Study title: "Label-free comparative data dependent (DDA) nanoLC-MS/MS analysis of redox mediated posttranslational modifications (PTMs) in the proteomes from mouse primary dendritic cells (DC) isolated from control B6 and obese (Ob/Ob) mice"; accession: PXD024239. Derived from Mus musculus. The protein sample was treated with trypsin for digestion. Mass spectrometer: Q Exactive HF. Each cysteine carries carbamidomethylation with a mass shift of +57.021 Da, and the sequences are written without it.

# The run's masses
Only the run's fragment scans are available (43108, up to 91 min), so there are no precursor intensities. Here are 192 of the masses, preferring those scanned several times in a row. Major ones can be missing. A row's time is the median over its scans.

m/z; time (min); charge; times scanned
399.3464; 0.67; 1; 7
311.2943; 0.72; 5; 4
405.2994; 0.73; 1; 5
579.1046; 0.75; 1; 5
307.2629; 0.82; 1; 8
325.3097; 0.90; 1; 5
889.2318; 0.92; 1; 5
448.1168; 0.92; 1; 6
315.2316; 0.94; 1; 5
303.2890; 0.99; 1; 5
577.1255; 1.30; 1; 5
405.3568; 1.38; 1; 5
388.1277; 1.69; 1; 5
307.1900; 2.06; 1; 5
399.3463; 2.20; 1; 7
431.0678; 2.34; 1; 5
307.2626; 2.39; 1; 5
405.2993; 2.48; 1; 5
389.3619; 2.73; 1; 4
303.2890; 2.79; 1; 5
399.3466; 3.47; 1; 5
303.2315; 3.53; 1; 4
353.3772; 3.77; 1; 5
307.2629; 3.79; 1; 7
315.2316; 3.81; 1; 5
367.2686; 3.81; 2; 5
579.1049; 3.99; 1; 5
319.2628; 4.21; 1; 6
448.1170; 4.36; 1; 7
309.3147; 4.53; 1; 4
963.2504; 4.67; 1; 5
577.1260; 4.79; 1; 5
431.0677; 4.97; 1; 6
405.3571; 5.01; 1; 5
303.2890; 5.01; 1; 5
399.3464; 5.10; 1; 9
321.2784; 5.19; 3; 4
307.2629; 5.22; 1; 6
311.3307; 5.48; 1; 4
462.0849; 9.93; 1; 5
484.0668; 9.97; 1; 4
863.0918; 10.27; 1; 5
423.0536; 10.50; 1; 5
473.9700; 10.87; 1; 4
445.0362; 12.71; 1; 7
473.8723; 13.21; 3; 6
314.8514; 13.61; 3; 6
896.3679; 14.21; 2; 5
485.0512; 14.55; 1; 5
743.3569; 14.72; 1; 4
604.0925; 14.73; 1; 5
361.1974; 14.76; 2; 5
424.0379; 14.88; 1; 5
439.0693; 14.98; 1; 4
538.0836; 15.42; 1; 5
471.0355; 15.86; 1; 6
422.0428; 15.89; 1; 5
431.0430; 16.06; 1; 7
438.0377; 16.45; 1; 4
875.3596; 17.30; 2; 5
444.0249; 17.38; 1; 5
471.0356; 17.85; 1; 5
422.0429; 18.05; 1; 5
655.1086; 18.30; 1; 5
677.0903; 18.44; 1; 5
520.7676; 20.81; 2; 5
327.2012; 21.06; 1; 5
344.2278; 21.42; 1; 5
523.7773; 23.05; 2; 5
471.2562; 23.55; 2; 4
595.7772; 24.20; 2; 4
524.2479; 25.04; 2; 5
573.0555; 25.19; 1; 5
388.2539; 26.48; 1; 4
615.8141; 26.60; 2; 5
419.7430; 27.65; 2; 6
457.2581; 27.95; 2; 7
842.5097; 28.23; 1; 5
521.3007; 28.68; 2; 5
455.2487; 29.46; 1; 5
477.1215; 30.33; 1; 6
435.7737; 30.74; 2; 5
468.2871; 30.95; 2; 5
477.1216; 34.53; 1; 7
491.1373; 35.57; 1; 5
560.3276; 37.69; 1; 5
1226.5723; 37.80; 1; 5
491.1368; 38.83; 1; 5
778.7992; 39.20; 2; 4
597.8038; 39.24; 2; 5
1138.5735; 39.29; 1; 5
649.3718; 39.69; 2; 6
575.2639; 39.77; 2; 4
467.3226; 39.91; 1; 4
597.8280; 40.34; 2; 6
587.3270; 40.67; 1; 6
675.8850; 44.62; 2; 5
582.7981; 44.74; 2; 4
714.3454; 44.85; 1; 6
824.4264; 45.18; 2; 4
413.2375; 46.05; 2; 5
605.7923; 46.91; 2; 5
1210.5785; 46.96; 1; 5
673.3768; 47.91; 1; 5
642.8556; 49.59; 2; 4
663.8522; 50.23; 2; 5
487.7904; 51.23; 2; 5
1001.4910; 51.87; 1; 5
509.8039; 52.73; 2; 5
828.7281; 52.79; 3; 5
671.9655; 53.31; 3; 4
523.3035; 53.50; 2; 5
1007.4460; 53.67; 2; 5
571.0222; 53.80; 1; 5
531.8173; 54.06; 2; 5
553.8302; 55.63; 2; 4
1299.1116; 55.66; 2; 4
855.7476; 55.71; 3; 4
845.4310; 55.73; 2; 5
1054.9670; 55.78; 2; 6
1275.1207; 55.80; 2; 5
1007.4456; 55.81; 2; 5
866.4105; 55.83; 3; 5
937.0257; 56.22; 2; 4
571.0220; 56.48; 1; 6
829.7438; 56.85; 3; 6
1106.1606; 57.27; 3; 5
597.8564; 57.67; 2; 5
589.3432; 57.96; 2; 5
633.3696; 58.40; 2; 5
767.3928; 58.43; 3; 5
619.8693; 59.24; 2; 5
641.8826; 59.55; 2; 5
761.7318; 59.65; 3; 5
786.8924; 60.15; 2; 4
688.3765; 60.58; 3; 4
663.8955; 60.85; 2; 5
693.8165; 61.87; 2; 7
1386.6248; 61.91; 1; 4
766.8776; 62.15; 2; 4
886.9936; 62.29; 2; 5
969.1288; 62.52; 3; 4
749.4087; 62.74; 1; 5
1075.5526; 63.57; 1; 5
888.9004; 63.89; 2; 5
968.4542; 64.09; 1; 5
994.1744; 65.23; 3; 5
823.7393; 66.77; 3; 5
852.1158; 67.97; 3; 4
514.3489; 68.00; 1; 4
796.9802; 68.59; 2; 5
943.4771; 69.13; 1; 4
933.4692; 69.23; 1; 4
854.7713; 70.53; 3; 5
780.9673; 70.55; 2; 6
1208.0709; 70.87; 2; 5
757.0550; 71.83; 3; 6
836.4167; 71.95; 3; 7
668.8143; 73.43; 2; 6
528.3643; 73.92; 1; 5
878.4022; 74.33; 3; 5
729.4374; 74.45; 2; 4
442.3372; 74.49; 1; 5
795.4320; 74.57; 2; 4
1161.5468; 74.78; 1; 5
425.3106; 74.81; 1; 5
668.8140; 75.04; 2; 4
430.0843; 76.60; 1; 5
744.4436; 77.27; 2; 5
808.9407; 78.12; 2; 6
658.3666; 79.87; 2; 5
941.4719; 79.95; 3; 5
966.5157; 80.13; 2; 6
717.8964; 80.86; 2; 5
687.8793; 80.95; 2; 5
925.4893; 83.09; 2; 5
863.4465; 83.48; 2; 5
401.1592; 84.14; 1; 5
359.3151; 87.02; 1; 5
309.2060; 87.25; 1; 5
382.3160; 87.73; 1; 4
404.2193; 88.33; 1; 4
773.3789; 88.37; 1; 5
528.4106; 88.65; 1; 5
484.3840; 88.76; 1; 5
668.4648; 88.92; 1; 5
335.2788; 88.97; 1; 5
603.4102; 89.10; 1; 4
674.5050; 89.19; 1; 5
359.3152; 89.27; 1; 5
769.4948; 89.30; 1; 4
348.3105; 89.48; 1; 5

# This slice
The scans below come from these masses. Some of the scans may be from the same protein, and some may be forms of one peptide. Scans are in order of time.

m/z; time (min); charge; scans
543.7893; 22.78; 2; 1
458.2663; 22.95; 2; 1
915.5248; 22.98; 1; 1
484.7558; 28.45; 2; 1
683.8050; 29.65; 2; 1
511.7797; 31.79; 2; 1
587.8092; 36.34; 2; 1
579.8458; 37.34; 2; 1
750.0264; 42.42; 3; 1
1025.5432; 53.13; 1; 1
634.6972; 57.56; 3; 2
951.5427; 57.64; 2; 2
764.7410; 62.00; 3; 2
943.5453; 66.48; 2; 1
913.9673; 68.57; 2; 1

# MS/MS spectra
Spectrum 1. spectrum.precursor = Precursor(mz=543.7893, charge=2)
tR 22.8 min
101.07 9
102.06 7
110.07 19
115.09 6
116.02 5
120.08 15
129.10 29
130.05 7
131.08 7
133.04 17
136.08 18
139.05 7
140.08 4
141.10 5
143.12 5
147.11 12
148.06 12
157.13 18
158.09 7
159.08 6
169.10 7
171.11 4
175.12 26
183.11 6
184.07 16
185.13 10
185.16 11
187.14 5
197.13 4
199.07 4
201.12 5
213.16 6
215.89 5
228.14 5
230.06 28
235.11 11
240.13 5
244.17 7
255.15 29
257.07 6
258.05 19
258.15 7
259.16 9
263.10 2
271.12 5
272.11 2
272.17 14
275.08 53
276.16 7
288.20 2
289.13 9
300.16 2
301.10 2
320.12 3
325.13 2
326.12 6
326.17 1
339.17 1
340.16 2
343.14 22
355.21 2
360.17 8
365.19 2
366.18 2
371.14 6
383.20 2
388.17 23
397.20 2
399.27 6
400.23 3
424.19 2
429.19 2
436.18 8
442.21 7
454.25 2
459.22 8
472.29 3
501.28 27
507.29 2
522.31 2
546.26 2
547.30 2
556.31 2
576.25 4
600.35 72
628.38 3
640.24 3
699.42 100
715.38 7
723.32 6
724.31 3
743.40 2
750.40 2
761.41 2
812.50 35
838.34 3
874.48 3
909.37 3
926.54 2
Ions assigned: 175.12: y1; 272.17: y2; 400.23: y3; 501.28: y4; 600.35: y5; 699.42: y6; 812.50: y7; 926.54: y8; 275.08: b2; 388.17: b3; 158.09: y1-NH3; 255.15: y2-NH3; 383.20: y3-NH3; 257.07: b2-H2O; 258.05: b2-NH3; 371.14: b3-NH3; 133.04: a1; 360.17: a3; 183.11: internal VT-H2O; 185.16: internal IV-CO; 201.12: internal VT; 213.16: internal IV; 228.14: internal NI; 101.07: imm. Q
Call: CNIVVTQPR [almost certain]
From: ATP-dependent RNA helicase A (Dhx9, O70133) (or a close relative)

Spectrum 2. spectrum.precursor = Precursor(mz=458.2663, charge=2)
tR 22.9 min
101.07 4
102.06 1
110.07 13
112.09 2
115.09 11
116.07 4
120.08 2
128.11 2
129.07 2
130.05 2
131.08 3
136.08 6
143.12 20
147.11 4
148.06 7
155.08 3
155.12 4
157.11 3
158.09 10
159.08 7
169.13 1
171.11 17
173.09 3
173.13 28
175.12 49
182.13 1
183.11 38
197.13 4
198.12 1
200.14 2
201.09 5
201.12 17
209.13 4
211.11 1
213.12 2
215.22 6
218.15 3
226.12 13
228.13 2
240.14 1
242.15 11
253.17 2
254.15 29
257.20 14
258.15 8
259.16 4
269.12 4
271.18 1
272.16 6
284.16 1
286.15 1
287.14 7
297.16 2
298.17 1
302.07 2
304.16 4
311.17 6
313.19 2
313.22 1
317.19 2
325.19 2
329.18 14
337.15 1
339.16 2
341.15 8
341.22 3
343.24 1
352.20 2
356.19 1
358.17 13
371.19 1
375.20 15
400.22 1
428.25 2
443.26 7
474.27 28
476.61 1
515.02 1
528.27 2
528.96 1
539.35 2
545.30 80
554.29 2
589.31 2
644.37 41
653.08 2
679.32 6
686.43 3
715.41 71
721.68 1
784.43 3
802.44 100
Ions assigned: 175.12: y1; 304.16: y2; 375.20: y3; 474.27: y4; 545.30: y5; 644.37: y6; 715.41: y7; 802.44: y8; 201.12: b2; 272.16: b3; 157.11: y1-H2O; 158.09: y1-NH3; 286.15: y2-H2O; 287.14: y2-NH3; 358.17: y3-NH3; 528.27: y5-NH3; 784.43: y8-H2O; 183.11: b2-H2O; 254.15: b3-H2O; 173.13: a2; 131.08: internal SA-CO; 143.12: internal AV-CO; 159.08: internal SA; 171.11: internal AV; 173.09: internal AE-CO; 201.09: internal AE; 240.14: internal SAV-H2O; 242.15: internal AVA; 258.15: internal SAV; 329.18: internal SAVA; 371.19: internal AVAE; 102.06: imm. E; 112.09: imm. R-NH3
Call: ISAVAVAER [almost certain]
From: ATP-dependent RNA helicase A (Dhx9, O70133)

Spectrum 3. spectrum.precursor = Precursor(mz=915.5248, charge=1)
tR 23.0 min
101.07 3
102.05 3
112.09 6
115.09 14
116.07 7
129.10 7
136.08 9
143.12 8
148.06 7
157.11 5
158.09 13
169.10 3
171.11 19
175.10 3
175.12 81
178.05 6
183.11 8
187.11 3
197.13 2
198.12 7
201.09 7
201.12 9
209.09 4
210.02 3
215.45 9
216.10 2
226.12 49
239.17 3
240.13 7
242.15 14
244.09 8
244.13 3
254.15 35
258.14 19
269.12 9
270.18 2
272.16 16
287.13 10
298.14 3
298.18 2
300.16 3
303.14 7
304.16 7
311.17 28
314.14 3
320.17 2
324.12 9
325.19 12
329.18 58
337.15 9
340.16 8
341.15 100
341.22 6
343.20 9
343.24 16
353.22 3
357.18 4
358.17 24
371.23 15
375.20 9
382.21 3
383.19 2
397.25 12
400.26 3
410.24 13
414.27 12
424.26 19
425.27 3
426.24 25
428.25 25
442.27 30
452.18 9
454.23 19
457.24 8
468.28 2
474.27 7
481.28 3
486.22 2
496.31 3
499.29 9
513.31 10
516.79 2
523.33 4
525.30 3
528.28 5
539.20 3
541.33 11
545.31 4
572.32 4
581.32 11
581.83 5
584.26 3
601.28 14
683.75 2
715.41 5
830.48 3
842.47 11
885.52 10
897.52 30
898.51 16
The same neutral mass as scan 2, at another charge and at about the same time. The peaks in common include that scan's b2, b3, y1, y2, y3, y4, y5 and y7.
Ions assigned: 175.12: y1; 304.16: y2; 375.20: y3; 474.27: y4; 545.31: y5; 715.41: y7; 201.12: b2; 272.16: b3; 371.23: b4; 442.27: b5; 541.33: b6; 157.11: y1-H2O; 457.24: y4-NH3; 528.28: y5-NH3; 353.22: b4-H2O; 424.26: b5-H2O; 523.33: b6-H2O; 414.27: a5; 897.52: parent-H2O; 898.51: parent-NH3; 240.13: internal SAV-H2O; 242.15: internal AVA; 258.14: internal SAV; 270.18: internal VAV; 300.16: internal VAE; 329.18: internal SAVA; 341.22: internal AVAV; 102.05: imm. E; 112.09: imm. R-NH3
Call: ISAVAVAER [almost certain]
From: ATP-dependent RNA helicase A (Dhx9, O70133)

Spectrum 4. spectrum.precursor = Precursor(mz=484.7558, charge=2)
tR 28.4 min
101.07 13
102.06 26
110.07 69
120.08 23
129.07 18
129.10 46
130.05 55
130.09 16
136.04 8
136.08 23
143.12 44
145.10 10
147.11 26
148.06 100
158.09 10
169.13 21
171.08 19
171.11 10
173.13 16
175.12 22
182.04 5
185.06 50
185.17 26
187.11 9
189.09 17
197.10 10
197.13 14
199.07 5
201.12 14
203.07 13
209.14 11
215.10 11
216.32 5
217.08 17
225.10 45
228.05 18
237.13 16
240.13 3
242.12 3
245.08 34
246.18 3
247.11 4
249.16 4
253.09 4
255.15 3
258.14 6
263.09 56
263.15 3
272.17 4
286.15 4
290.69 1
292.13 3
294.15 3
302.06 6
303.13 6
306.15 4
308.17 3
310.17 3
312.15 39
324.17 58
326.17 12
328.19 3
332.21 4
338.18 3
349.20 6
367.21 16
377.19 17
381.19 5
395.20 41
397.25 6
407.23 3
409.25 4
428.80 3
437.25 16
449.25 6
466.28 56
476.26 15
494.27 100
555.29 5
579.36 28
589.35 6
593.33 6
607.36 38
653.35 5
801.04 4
Ions assigned: 148.06: y1; 263.09: y2; 171.11: b2; 258.14: b3; 395.20: b4; 494.27: b5; 607.36: b6; 130.05: y1-H2O; 245.08: y2-H2O; 240.13: b3-H2O; 377.19: b4-H2O; 476.26: b5-H2O; 589.35: b6-H2O; 143.12: a2; 367.21: a4; 466.28: a5; 579.36: a6; 306.15: internal SHV-H2O; 324.17: internal SHV; 328.19: internal IVD; 338.18: internal ISH; 437.25: internal ISHV; 102.06: imm. E; 110.07: imm. H
Call: GISHVIVDE [almost certain]
From: ATP-dependent RNA helicase A (Dhx9, O70133)

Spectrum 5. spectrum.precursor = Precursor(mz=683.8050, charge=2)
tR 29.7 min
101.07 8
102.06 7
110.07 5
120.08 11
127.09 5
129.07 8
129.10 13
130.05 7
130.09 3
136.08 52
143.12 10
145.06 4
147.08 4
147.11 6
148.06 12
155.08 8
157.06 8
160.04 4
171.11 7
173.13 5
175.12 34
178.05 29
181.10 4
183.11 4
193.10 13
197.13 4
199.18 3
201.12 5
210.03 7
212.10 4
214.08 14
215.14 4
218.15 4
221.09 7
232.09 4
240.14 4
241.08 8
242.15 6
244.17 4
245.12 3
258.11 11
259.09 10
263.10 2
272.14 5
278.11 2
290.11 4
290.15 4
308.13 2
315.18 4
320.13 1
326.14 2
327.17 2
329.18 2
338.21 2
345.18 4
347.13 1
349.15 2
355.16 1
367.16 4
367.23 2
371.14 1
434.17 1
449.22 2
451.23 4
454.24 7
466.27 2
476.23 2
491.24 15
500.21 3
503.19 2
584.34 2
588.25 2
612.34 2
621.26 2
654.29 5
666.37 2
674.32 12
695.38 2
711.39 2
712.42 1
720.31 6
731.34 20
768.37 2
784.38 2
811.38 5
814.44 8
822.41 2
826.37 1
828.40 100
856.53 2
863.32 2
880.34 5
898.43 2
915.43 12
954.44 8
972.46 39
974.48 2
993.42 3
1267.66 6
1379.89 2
Ions assigned: 175.12: y1; 290.15: y2; 476.23: y3; 674.32: y5; 731.34: y6; 828.40: y7; 915.43: y8; 972.46: y9; 232.09: b3; 272.14: y2-H2O; 811.38: y7-NH3; 449.22: y8-H2O(2+); 954.44: y9-H2O; 588.25: y11-NH3(2+); 157.06: b2-H2O; 214.08: b3-H2O; 434.17: b5-H2O; 147.08: a2; 127.09: internal PG-CO; 145.06: internal SG; 155.08: internal PG; 193.10: internal GY-CO; 221.09: internal GY; 278.11: internal GYG; 290.11: internal SGY-H2O; 308.13: internal SGY; 500.21: internal PTWD; 136.08: imm. Y
Call: SSGYGSPGPTWDR [almost certain]
From: ATP-dependent RNA helicase A (Dhx9, O70133)

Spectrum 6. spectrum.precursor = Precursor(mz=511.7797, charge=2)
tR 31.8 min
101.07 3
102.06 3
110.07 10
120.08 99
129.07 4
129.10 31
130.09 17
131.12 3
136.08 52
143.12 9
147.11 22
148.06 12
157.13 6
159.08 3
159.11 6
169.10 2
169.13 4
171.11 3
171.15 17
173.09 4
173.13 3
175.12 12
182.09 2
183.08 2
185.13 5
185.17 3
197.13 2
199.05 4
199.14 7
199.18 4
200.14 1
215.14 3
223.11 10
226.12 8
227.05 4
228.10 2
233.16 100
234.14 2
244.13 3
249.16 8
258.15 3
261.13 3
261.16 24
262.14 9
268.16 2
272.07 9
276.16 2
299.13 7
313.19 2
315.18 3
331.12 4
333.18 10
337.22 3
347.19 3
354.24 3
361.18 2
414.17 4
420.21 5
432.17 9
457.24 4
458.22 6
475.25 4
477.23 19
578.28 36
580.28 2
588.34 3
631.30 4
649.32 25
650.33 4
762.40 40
Ions assigned: 147.11: y1; 262.14: y2; 333.18: y3; 420.21: y4; 477.23: y5; 578.28: y6; 649.32: y7; 762.40: y8; 261.16: b2; 129.10: y1-H2O; 130.09: y1-NH3; 244.13: y2-H2O; 233.16: a2; 157.13: internal LA-CO; 159.08: internal TG; 173.09: internal AT; 185.13: internal LA; 331.12: internal GSAD; 120.08: imm. F
Call: FILATGSADK [almost certain]
From: Histone-binding protein RBBP4 (Rbbp4, Q60972) (or a close relative)

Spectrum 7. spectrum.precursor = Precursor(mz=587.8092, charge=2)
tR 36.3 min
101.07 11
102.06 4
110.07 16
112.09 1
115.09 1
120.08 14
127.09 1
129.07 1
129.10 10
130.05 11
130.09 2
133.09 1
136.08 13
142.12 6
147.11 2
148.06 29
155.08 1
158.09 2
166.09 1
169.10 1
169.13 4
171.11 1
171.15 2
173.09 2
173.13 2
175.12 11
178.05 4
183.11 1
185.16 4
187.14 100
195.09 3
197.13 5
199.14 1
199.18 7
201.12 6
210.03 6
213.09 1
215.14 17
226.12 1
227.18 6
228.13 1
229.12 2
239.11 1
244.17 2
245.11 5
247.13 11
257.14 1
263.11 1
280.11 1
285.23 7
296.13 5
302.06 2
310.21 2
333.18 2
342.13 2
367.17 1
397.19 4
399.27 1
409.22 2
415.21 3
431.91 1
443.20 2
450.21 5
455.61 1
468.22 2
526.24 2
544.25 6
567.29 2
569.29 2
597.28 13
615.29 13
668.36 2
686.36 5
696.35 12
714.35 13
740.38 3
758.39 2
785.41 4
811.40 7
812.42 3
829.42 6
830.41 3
Ions assigned: 148.06: y1; 247.13: y2; 215.14: b2; 758.39: b7; 829.42: b8; 415.21: b8(2+); 130.05: y1-H2O; 229.12: y2-H2O; 197.13: b2-H2O; 740.38: b7-H2O; 811.40: b8-H2O; 187.14: a2; 155.08: internal TA-H2O; 171.11: internal AV; 171.15: internal VV-CO; 173.09: internal TA; 199.14: internal VV; 239.11: internal HT; 296.13: internal TGH; 397.19: internal TGHT; 409.22: internal HTAV; 443.20: internal FTGH; 102.06: imm. E; 110.07: imm. H; 120.08: imm. F
Call: TIFTGHTAVVE [almost certain]
From: Histone-binding protein RBBP4 (Rbbp4, Q60972)

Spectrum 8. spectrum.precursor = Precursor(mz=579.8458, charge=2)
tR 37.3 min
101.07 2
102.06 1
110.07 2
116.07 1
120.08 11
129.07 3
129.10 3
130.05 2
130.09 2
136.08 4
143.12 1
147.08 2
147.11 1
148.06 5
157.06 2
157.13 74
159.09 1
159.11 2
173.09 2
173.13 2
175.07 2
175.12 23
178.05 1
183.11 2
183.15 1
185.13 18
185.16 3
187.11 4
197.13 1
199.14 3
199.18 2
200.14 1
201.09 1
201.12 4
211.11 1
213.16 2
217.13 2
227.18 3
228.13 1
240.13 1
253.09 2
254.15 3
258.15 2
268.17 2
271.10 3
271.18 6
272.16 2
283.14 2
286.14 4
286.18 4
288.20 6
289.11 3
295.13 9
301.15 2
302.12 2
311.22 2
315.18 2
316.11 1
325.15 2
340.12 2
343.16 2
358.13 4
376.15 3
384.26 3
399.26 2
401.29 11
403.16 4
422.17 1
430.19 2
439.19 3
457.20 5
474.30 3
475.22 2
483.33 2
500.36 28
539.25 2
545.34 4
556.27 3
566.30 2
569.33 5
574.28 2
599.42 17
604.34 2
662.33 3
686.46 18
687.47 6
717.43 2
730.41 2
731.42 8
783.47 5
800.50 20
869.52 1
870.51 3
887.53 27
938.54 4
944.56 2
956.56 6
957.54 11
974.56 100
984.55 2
Ions assigned: 175.12: y1; 288.20: y2; 401.29: y3; 500.36: y4; 599.42: y5; 686.46: y6; 800.50: y7; 887.53: y8; 974.56: y9; 185.13: b2; 272.16: b3; 271.18: y2-NH3; 384.26: y3-NH3; 483.33: y4-NH3; 783.47: y7-NH3; 869.52: y8-H2O; 870.51: y8-NH3; 956.56: y9-H2O; 957.54: y9-NH3; 254.15: b3-H2O; 157.13: a2; 147.08: internal SS-CO; 157.06: internal SS-H2O; 159.11: internal SV-CO; 173.13: internal IS-CO; 175.07: internal SS; 183.11: internal IS-H2O; 185.16: internal VI-CO; 187.11: internal SV; 199.14: internal VV; 199.18: internal II-CO; 201.12: internal IS; 213.16: internal VI; 227.18: internal II; 268.17: internal SVV-H2O; 271.10: internal SSN-H2O; 283.14: internal NSV-H2O; 286.18: internal SVV; 289.11: internal SSN; 301.15: internal NSV; 376.15: internal SSNS; 399.26: internal SVVI
Call: AISSNSVVIIR [almost certain]
From: ATP-dependent RNA helicase A (Dhx9, O70133)

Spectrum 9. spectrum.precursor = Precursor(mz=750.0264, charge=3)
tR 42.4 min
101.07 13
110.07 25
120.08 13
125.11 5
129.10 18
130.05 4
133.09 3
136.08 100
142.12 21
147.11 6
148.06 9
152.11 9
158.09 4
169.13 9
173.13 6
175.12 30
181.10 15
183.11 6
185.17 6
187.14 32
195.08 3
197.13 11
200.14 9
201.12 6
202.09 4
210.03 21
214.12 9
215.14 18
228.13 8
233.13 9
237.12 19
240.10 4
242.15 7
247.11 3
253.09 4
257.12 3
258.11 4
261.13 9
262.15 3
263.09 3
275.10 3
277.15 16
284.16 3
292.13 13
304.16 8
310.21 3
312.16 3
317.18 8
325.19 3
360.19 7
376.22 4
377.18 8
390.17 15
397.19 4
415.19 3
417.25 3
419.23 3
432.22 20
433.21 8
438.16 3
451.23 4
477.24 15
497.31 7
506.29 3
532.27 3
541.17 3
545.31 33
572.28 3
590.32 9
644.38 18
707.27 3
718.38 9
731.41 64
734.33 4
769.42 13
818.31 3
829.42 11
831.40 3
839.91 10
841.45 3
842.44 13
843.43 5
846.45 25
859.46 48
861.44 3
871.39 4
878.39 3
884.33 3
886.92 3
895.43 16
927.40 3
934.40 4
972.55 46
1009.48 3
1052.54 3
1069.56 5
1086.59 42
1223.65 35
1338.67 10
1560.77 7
Ions assigned: 175.12: y1; 304.16: y2; 432.22: y3; 545.31: y4; 644.38: y5; 731.41: y6; 859.46: y7; 972.55: y8; 1086.59: y9; 1223.65: y10; 1338.67: y11; 215.14: b2; 158.09: y1-NH3; 415.19: y3-NH3; 841.45: y7-H2O; 842.44: y7-NH3; 1069.56: y9-NH3; 197.13: b2-H2O; 360.19: b3-H2O; 187.14: a2; 200.14: internal NL-CO; 228.13: internal NL; 240.10: internal EQ-H2O; 242.15: internal LQ; 253.09: internal DH; 258.11: internal EQ; 292.13: internal YQ; 101.07: imm. Q; 110.07: imm. H; 136.08: imm. Y
Call: LTYQM[+15.9949]EQDHNLQSVLQER [almost certain]
From: ATP-dependent RNA helicase A (Dhx9, O70133)

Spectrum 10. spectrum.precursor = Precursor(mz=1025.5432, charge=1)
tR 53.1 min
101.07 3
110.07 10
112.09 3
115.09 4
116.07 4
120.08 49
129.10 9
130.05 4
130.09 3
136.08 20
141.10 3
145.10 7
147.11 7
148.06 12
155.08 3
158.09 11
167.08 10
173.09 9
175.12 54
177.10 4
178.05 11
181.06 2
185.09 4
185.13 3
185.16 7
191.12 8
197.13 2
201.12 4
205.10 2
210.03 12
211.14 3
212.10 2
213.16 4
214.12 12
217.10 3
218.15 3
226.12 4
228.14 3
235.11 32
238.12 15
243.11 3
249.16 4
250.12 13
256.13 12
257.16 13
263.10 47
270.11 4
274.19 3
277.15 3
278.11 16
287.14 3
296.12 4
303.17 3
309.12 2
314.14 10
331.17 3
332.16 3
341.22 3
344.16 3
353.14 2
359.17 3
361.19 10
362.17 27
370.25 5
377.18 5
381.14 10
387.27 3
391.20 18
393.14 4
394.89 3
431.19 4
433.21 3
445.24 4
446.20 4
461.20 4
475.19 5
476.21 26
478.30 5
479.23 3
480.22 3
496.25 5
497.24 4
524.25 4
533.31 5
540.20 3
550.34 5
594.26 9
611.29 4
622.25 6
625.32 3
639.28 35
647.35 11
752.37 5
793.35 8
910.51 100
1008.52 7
Ions assigned: 175.12: y1; 274.19: y2; 387.27: y3; 550.34: y4; 910.51: y7; 263.10: b2; 362.17: b3; 476.21: b4; 639.28: b5; 752.37: b6; 533.31: y4-NH3; 647.35: y5-NH3; 622.25: b5-NH3; 235.11: a2; 1008.52: parent-NH3; 185.16: internal LV-CO; 213.16: internal LV; 214.12: internal VN; 249.16: internal YL-CO; 250.12: internal NY-CO; 277.15: internal YL; 278.11: internal NY; 361.19: internal FVN; 377.18: internal VNY; 391.20: internal NYL; 524.25: internal FVNY; 112.09: imm. R-NH3; 120.08: imm. F; 136.08: imm. Y
Call: DFVNYLVR [almost certain]
From: ATP-dependent RNA helicase A (Dhx9, O70133)

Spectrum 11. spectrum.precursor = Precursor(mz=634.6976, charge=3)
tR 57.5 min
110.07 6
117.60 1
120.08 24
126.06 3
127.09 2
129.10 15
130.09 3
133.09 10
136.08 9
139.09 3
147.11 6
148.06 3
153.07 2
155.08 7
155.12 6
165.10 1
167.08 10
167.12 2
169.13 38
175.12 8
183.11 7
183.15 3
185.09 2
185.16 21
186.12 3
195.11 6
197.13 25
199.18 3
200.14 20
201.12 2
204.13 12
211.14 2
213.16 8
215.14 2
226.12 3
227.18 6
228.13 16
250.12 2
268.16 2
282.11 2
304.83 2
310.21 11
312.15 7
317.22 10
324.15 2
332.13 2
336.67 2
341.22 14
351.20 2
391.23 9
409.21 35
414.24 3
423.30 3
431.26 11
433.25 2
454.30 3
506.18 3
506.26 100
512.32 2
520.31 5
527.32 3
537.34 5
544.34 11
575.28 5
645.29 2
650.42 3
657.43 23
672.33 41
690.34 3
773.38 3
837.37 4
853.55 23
Ions assigned: 147.11: y1; 204.13: y2; 317.22: y3; 431.26: y4; 544.34: y5; 657.43: y6; 853.55: y8; 213.16: b2; 310.21: b3; 129.10: y1-H2O; 130.09: y1-NH3; 186.12: y2-H2O; 414.24: y4-NH3; 527.32: y5-NH3; 185.16: a2; 312.15: internal PVD; 332.13: internal PSM[+15.9949]; 341.22: internal ILN; 391.23: internal VPPP; 409.21: internal PPVD; 423.30: internal PVIL; 454.30: internal ILNI; 506.26: internal PPPVD; 537.34: internal PVILN; 650.42: internal PVILNI
Call: IVPPPVDPSM[+15.9949]PVILNIGK [almost certain]
From: ATP-dependent RNA helicase A (Dhx9, O70133)

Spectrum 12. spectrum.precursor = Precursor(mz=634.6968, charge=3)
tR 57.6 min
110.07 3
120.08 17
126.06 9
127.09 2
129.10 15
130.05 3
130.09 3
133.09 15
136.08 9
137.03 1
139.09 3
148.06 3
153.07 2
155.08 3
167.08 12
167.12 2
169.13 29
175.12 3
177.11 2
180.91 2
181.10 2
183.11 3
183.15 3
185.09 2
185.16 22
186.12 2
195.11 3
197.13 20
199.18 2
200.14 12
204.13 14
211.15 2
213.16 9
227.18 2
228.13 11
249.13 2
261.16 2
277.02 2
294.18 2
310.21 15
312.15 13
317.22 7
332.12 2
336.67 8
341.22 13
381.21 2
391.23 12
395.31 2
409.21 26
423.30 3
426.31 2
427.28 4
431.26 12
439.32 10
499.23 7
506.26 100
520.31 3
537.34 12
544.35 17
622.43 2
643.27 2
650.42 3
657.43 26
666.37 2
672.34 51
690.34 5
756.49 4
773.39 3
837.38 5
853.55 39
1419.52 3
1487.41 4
The same precursor as scan 11 and at about the same time. Recurring here: that scan's b2, b3, y2, y3, y4, y5, y6 and y8.
Ions assigned: 204.13: y2; 317.22: y3; 431.26: y4; 544.35: y5; 657.43: y6; 756.49: y7; 853.55: y8; 427.28: y8(2+); 213.16: b2; 310.21: b3; 129.10: y1-H2O; 130.09: y1-NH3; 186.12: y2-H2O; 185.16: a2; 294.18: internal VPP; 312.15: internal PVD; 341.22: internal ILN; 391.23: internal VPPP; 409.21: internal PPVD; 423.30: internal PVIL; 506.26: internal PPPVD; 650.42: internal PVILNI
Call: IVPPPVDPSM[+15.9949]PVILNIGK [almost certain]
From: ATP-dependent RNA helicase A (Dhx9, O70133)

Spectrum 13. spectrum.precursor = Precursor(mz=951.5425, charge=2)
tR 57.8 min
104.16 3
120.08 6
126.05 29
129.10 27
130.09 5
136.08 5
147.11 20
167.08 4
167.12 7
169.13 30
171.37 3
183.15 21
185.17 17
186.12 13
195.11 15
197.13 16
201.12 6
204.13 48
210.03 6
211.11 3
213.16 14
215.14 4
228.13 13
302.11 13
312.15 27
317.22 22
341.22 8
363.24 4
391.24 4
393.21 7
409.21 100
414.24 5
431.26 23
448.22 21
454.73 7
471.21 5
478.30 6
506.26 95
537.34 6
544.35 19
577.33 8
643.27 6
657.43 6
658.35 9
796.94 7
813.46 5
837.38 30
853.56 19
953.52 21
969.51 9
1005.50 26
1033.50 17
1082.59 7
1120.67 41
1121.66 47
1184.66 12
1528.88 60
Same neutral mass as scan 11, in a different charge state and at about the same time. Recurring here: scan 11's b2, y1, y2, y3, y4, y5, y6 and y8.
Ions assigned: 147.11: y1; 204.13: y2; 317.22: y3; 431.26: y4; 544.35: y5; 657.43: y6; 853.56: y8; 796.94: y15(2+); 213.16: b2; 129.10: y1-H2O; 130.09: y1-NH3; 186.12: y2-H2O; 414.24: y4-NH3; 1120.67: y11-CH4SO; 1528.88: y15-CH4SO; 1082.59: b11-CH4SO; 185.17: a2; 312.15: internal PVD; 341.22: internal ILN; 391.24: internal VPPP; 409.21: internal PPVD; 506.26: internal PPPVD; 537.34: internal PVILN; 1121.66: y11-CH4SO isotope
Call: IVPPPVDPSM[+15.9949]PVILNIGK [almost certain]
From: ATP-dependent RNA helicase A (Dhx9, O70133)

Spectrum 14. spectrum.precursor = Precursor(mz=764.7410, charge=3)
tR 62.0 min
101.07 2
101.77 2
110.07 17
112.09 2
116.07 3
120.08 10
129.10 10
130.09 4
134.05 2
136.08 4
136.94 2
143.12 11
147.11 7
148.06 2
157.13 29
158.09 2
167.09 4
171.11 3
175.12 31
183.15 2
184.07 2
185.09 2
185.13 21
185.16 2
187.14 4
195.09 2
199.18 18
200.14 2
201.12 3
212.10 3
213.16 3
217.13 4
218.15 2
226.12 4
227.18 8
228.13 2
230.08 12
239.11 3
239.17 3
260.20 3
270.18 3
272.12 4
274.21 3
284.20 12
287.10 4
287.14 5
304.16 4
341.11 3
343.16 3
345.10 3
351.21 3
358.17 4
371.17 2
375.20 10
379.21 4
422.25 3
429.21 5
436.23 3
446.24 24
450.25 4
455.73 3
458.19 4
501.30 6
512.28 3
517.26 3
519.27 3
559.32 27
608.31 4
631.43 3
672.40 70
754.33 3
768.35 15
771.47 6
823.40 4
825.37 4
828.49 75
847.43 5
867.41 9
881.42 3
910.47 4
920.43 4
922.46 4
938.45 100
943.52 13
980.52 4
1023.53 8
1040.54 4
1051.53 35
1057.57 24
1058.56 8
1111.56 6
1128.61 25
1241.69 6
Ions assigned: 175.12: y1; 304.16: y2; 375.20: y3; 446.24: y4; 559.32: y5; 672.40: y6; 771.47: y7; 828.49: y8; 943.52: y9; 1057.57: y10; 1128.61: y11; 1241.69: y12; 185.13: b2; 379.21: b4; 450.25: b5; 608.31: b7; 768.35: b8; 881.42: b9; 938.45: b10; 1051.53: b11; 158.09: y1-NH3; 287.14: y2-NH3; 358.17: y3-NH3; 429.21: y4-NH3; 1040.54: y10-NH3; 1111.56: y11-NH3; 920.43: b10-H2O; 517.26: b11-H2O(2+); 157.13: a2; 351.21: a4; 422.25: a5; 143.12: internal IG-CO; 167.09: internal GH-CO; 171.11: internal IG; 185.16: internal VL-CO; 195.09: internal GH; 199.18: internal IL-CO; 213.16: internal VL; 227.18: internal IL; 230.08: internal ND; 270.18: internal GVL; 272.12: internal DGV; 284.20: internal LGI; 287.10: internal NDG; 110.07: imm. H; 112.09: imm. R-NH3
Call: AIGHAGTCLGILANDGVLLAAER [almost certain]
From: Proteasome subunit alpha type-4 (Psma4, Q9R1P0)

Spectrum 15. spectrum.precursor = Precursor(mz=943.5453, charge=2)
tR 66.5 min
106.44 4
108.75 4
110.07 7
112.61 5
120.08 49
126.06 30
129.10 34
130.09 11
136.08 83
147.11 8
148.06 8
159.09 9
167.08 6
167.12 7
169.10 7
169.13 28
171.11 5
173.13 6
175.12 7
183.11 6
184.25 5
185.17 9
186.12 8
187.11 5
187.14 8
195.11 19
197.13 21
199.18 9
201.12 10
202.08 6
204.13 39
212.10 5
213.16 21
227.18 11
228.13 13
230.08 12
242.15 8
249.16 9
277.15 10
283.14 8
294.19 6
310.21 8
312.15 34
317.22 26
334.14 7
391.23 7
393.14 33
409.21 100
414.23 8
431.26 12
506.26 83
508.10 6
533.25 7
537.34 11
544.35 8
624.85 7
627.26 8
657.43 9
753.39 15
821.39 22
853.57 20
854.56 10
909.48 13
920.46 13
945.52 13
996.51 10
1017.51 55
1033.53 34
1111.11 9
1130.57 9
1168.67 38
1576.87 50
Relative to scan 12, the neutral mass is about 15.99 Da lighter. The peaks in common include that scan's b2, b3, y2, y3, y4, y5, y6 and y8.
Ions assigned: 147.11: y1; 204.13: y2; 317.22: y3; 431.26: y4; 544.35: y5; 657.43: y6; 853.57: y8; 1168.67: y11; 1576.87: y15; 213.16: b2; 310.21: b3; 1033.53: b10; 1130.57: b11; 129.10: y1-H2O; 130.09: y1-NH3; 186.12: y2-H2O; 187.11: y2-NH3; 414.23: y4-NH3; 185.17: a2; 312.15: internal PVD; 391.23: internal VPPP; 409.21: internal PPVD; 506.26: internal PPPVD; 537.34: internal PVILN
Call: IVPPPVDPSMPVILNIGK [almost certain]
From: ATP-dependent RNA helicase A (Dhx9, O70133)

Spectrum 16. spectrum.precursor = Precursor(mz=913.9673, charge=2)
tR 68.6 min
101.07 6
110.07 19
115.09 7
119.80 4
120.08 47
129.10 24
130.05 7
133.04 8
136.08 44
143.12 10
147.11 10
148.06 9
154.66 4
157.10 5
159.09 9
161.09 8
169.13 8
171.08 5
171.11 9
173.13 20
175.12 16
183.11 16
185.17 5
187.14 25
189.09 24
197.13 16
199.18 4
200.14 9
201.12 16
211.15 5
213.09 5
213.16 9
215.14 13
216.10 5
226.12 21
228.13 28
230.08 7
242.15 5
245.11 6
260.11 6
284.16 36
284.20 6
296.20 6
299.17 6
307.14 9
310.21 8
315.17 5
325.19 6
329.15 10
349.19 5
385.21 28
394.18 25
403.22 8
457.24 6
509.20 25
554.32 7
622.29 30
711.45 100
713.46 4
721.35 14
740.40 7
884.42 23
Ions assigned: 147.11: y1; 307.14: y2; 394.18: y3; 509.20: y4; 622.29: y5; 721.35: y6; 884.42: y7; 189.09: b2; 403.22: b4; 129.10: y1-H2O; 171.08: b2-H2O; 284.16: b3-H2O; 385.21: b4-H2O; 161.09: a2; 329.15: internal NDV; 133.04: imm. C(cam); 136.08: imm. Y
Call: TSITINDVVYVIDSCK [almost certain]
From: ATP-dependent RNA helicase A (Dhx9, O70133)

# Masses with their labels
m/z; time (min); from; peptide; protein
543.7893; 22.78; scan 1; CNIVVTQPR; Dhx9 (or a close relative)
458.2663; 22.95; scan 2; ISAVAVAER; Dhx9
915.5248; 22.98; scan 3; ISAVAVAER; Dhx9
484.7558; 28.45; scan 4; GISHVIVDE; Dhx9
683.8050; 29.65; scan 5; SSGYGSPGPTWDR; Dhx9
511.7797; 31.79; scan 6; FILATGSADK; Rbbp4 (or a close relative)
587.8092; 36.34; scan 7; TIFTGHTAVVE; Rbbp4
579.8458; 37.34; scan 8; AISSNSVVIIR; Dhx9
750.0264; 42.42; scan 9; LTYQM[+15.9949]EQDHNLQSVLQER; Dhx9
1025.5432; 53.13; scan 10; DFVNYLVR; Dhx9
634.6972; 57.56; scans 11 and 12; IVPPPVDPSM[+15.9949]PVILNIGK; Dhx9
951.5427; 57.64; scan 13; IVPPPVDPSM[+15.9949]PVILNIGK; Dhx9
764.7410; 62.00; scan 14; AIGHAGTCLGILANDGVLLAAER; Psma4
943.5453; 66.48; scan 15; IVPPPVDPSMPVILNIGK; Dhx9
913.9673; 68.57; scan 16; TSITINDVVYVIDSCK; Dhx9

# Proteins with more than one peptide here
- Scans 1, 2, 3, 4, 5, 8, 9, 10, 11, 12, 13, 15 and 16: 9 peptides of ATP-dependent RNA helicase A (Dhx9, O70133). These scans cover residues 64-71, 131-143, 299-316, 370-387, 402-412, 440-448, 450-458, 506-514 and 720-735 of its 1380 residues. 1 of the peptides could also come from a close relative.
- Scans 6 and 7: 2 peptides of Histone-binding protein RBBP4 (Rbbp4, Q60972). These scans cover residues 221-231 and 287-296 of its 425 residues. 1 of the peptides could also come from a close relative.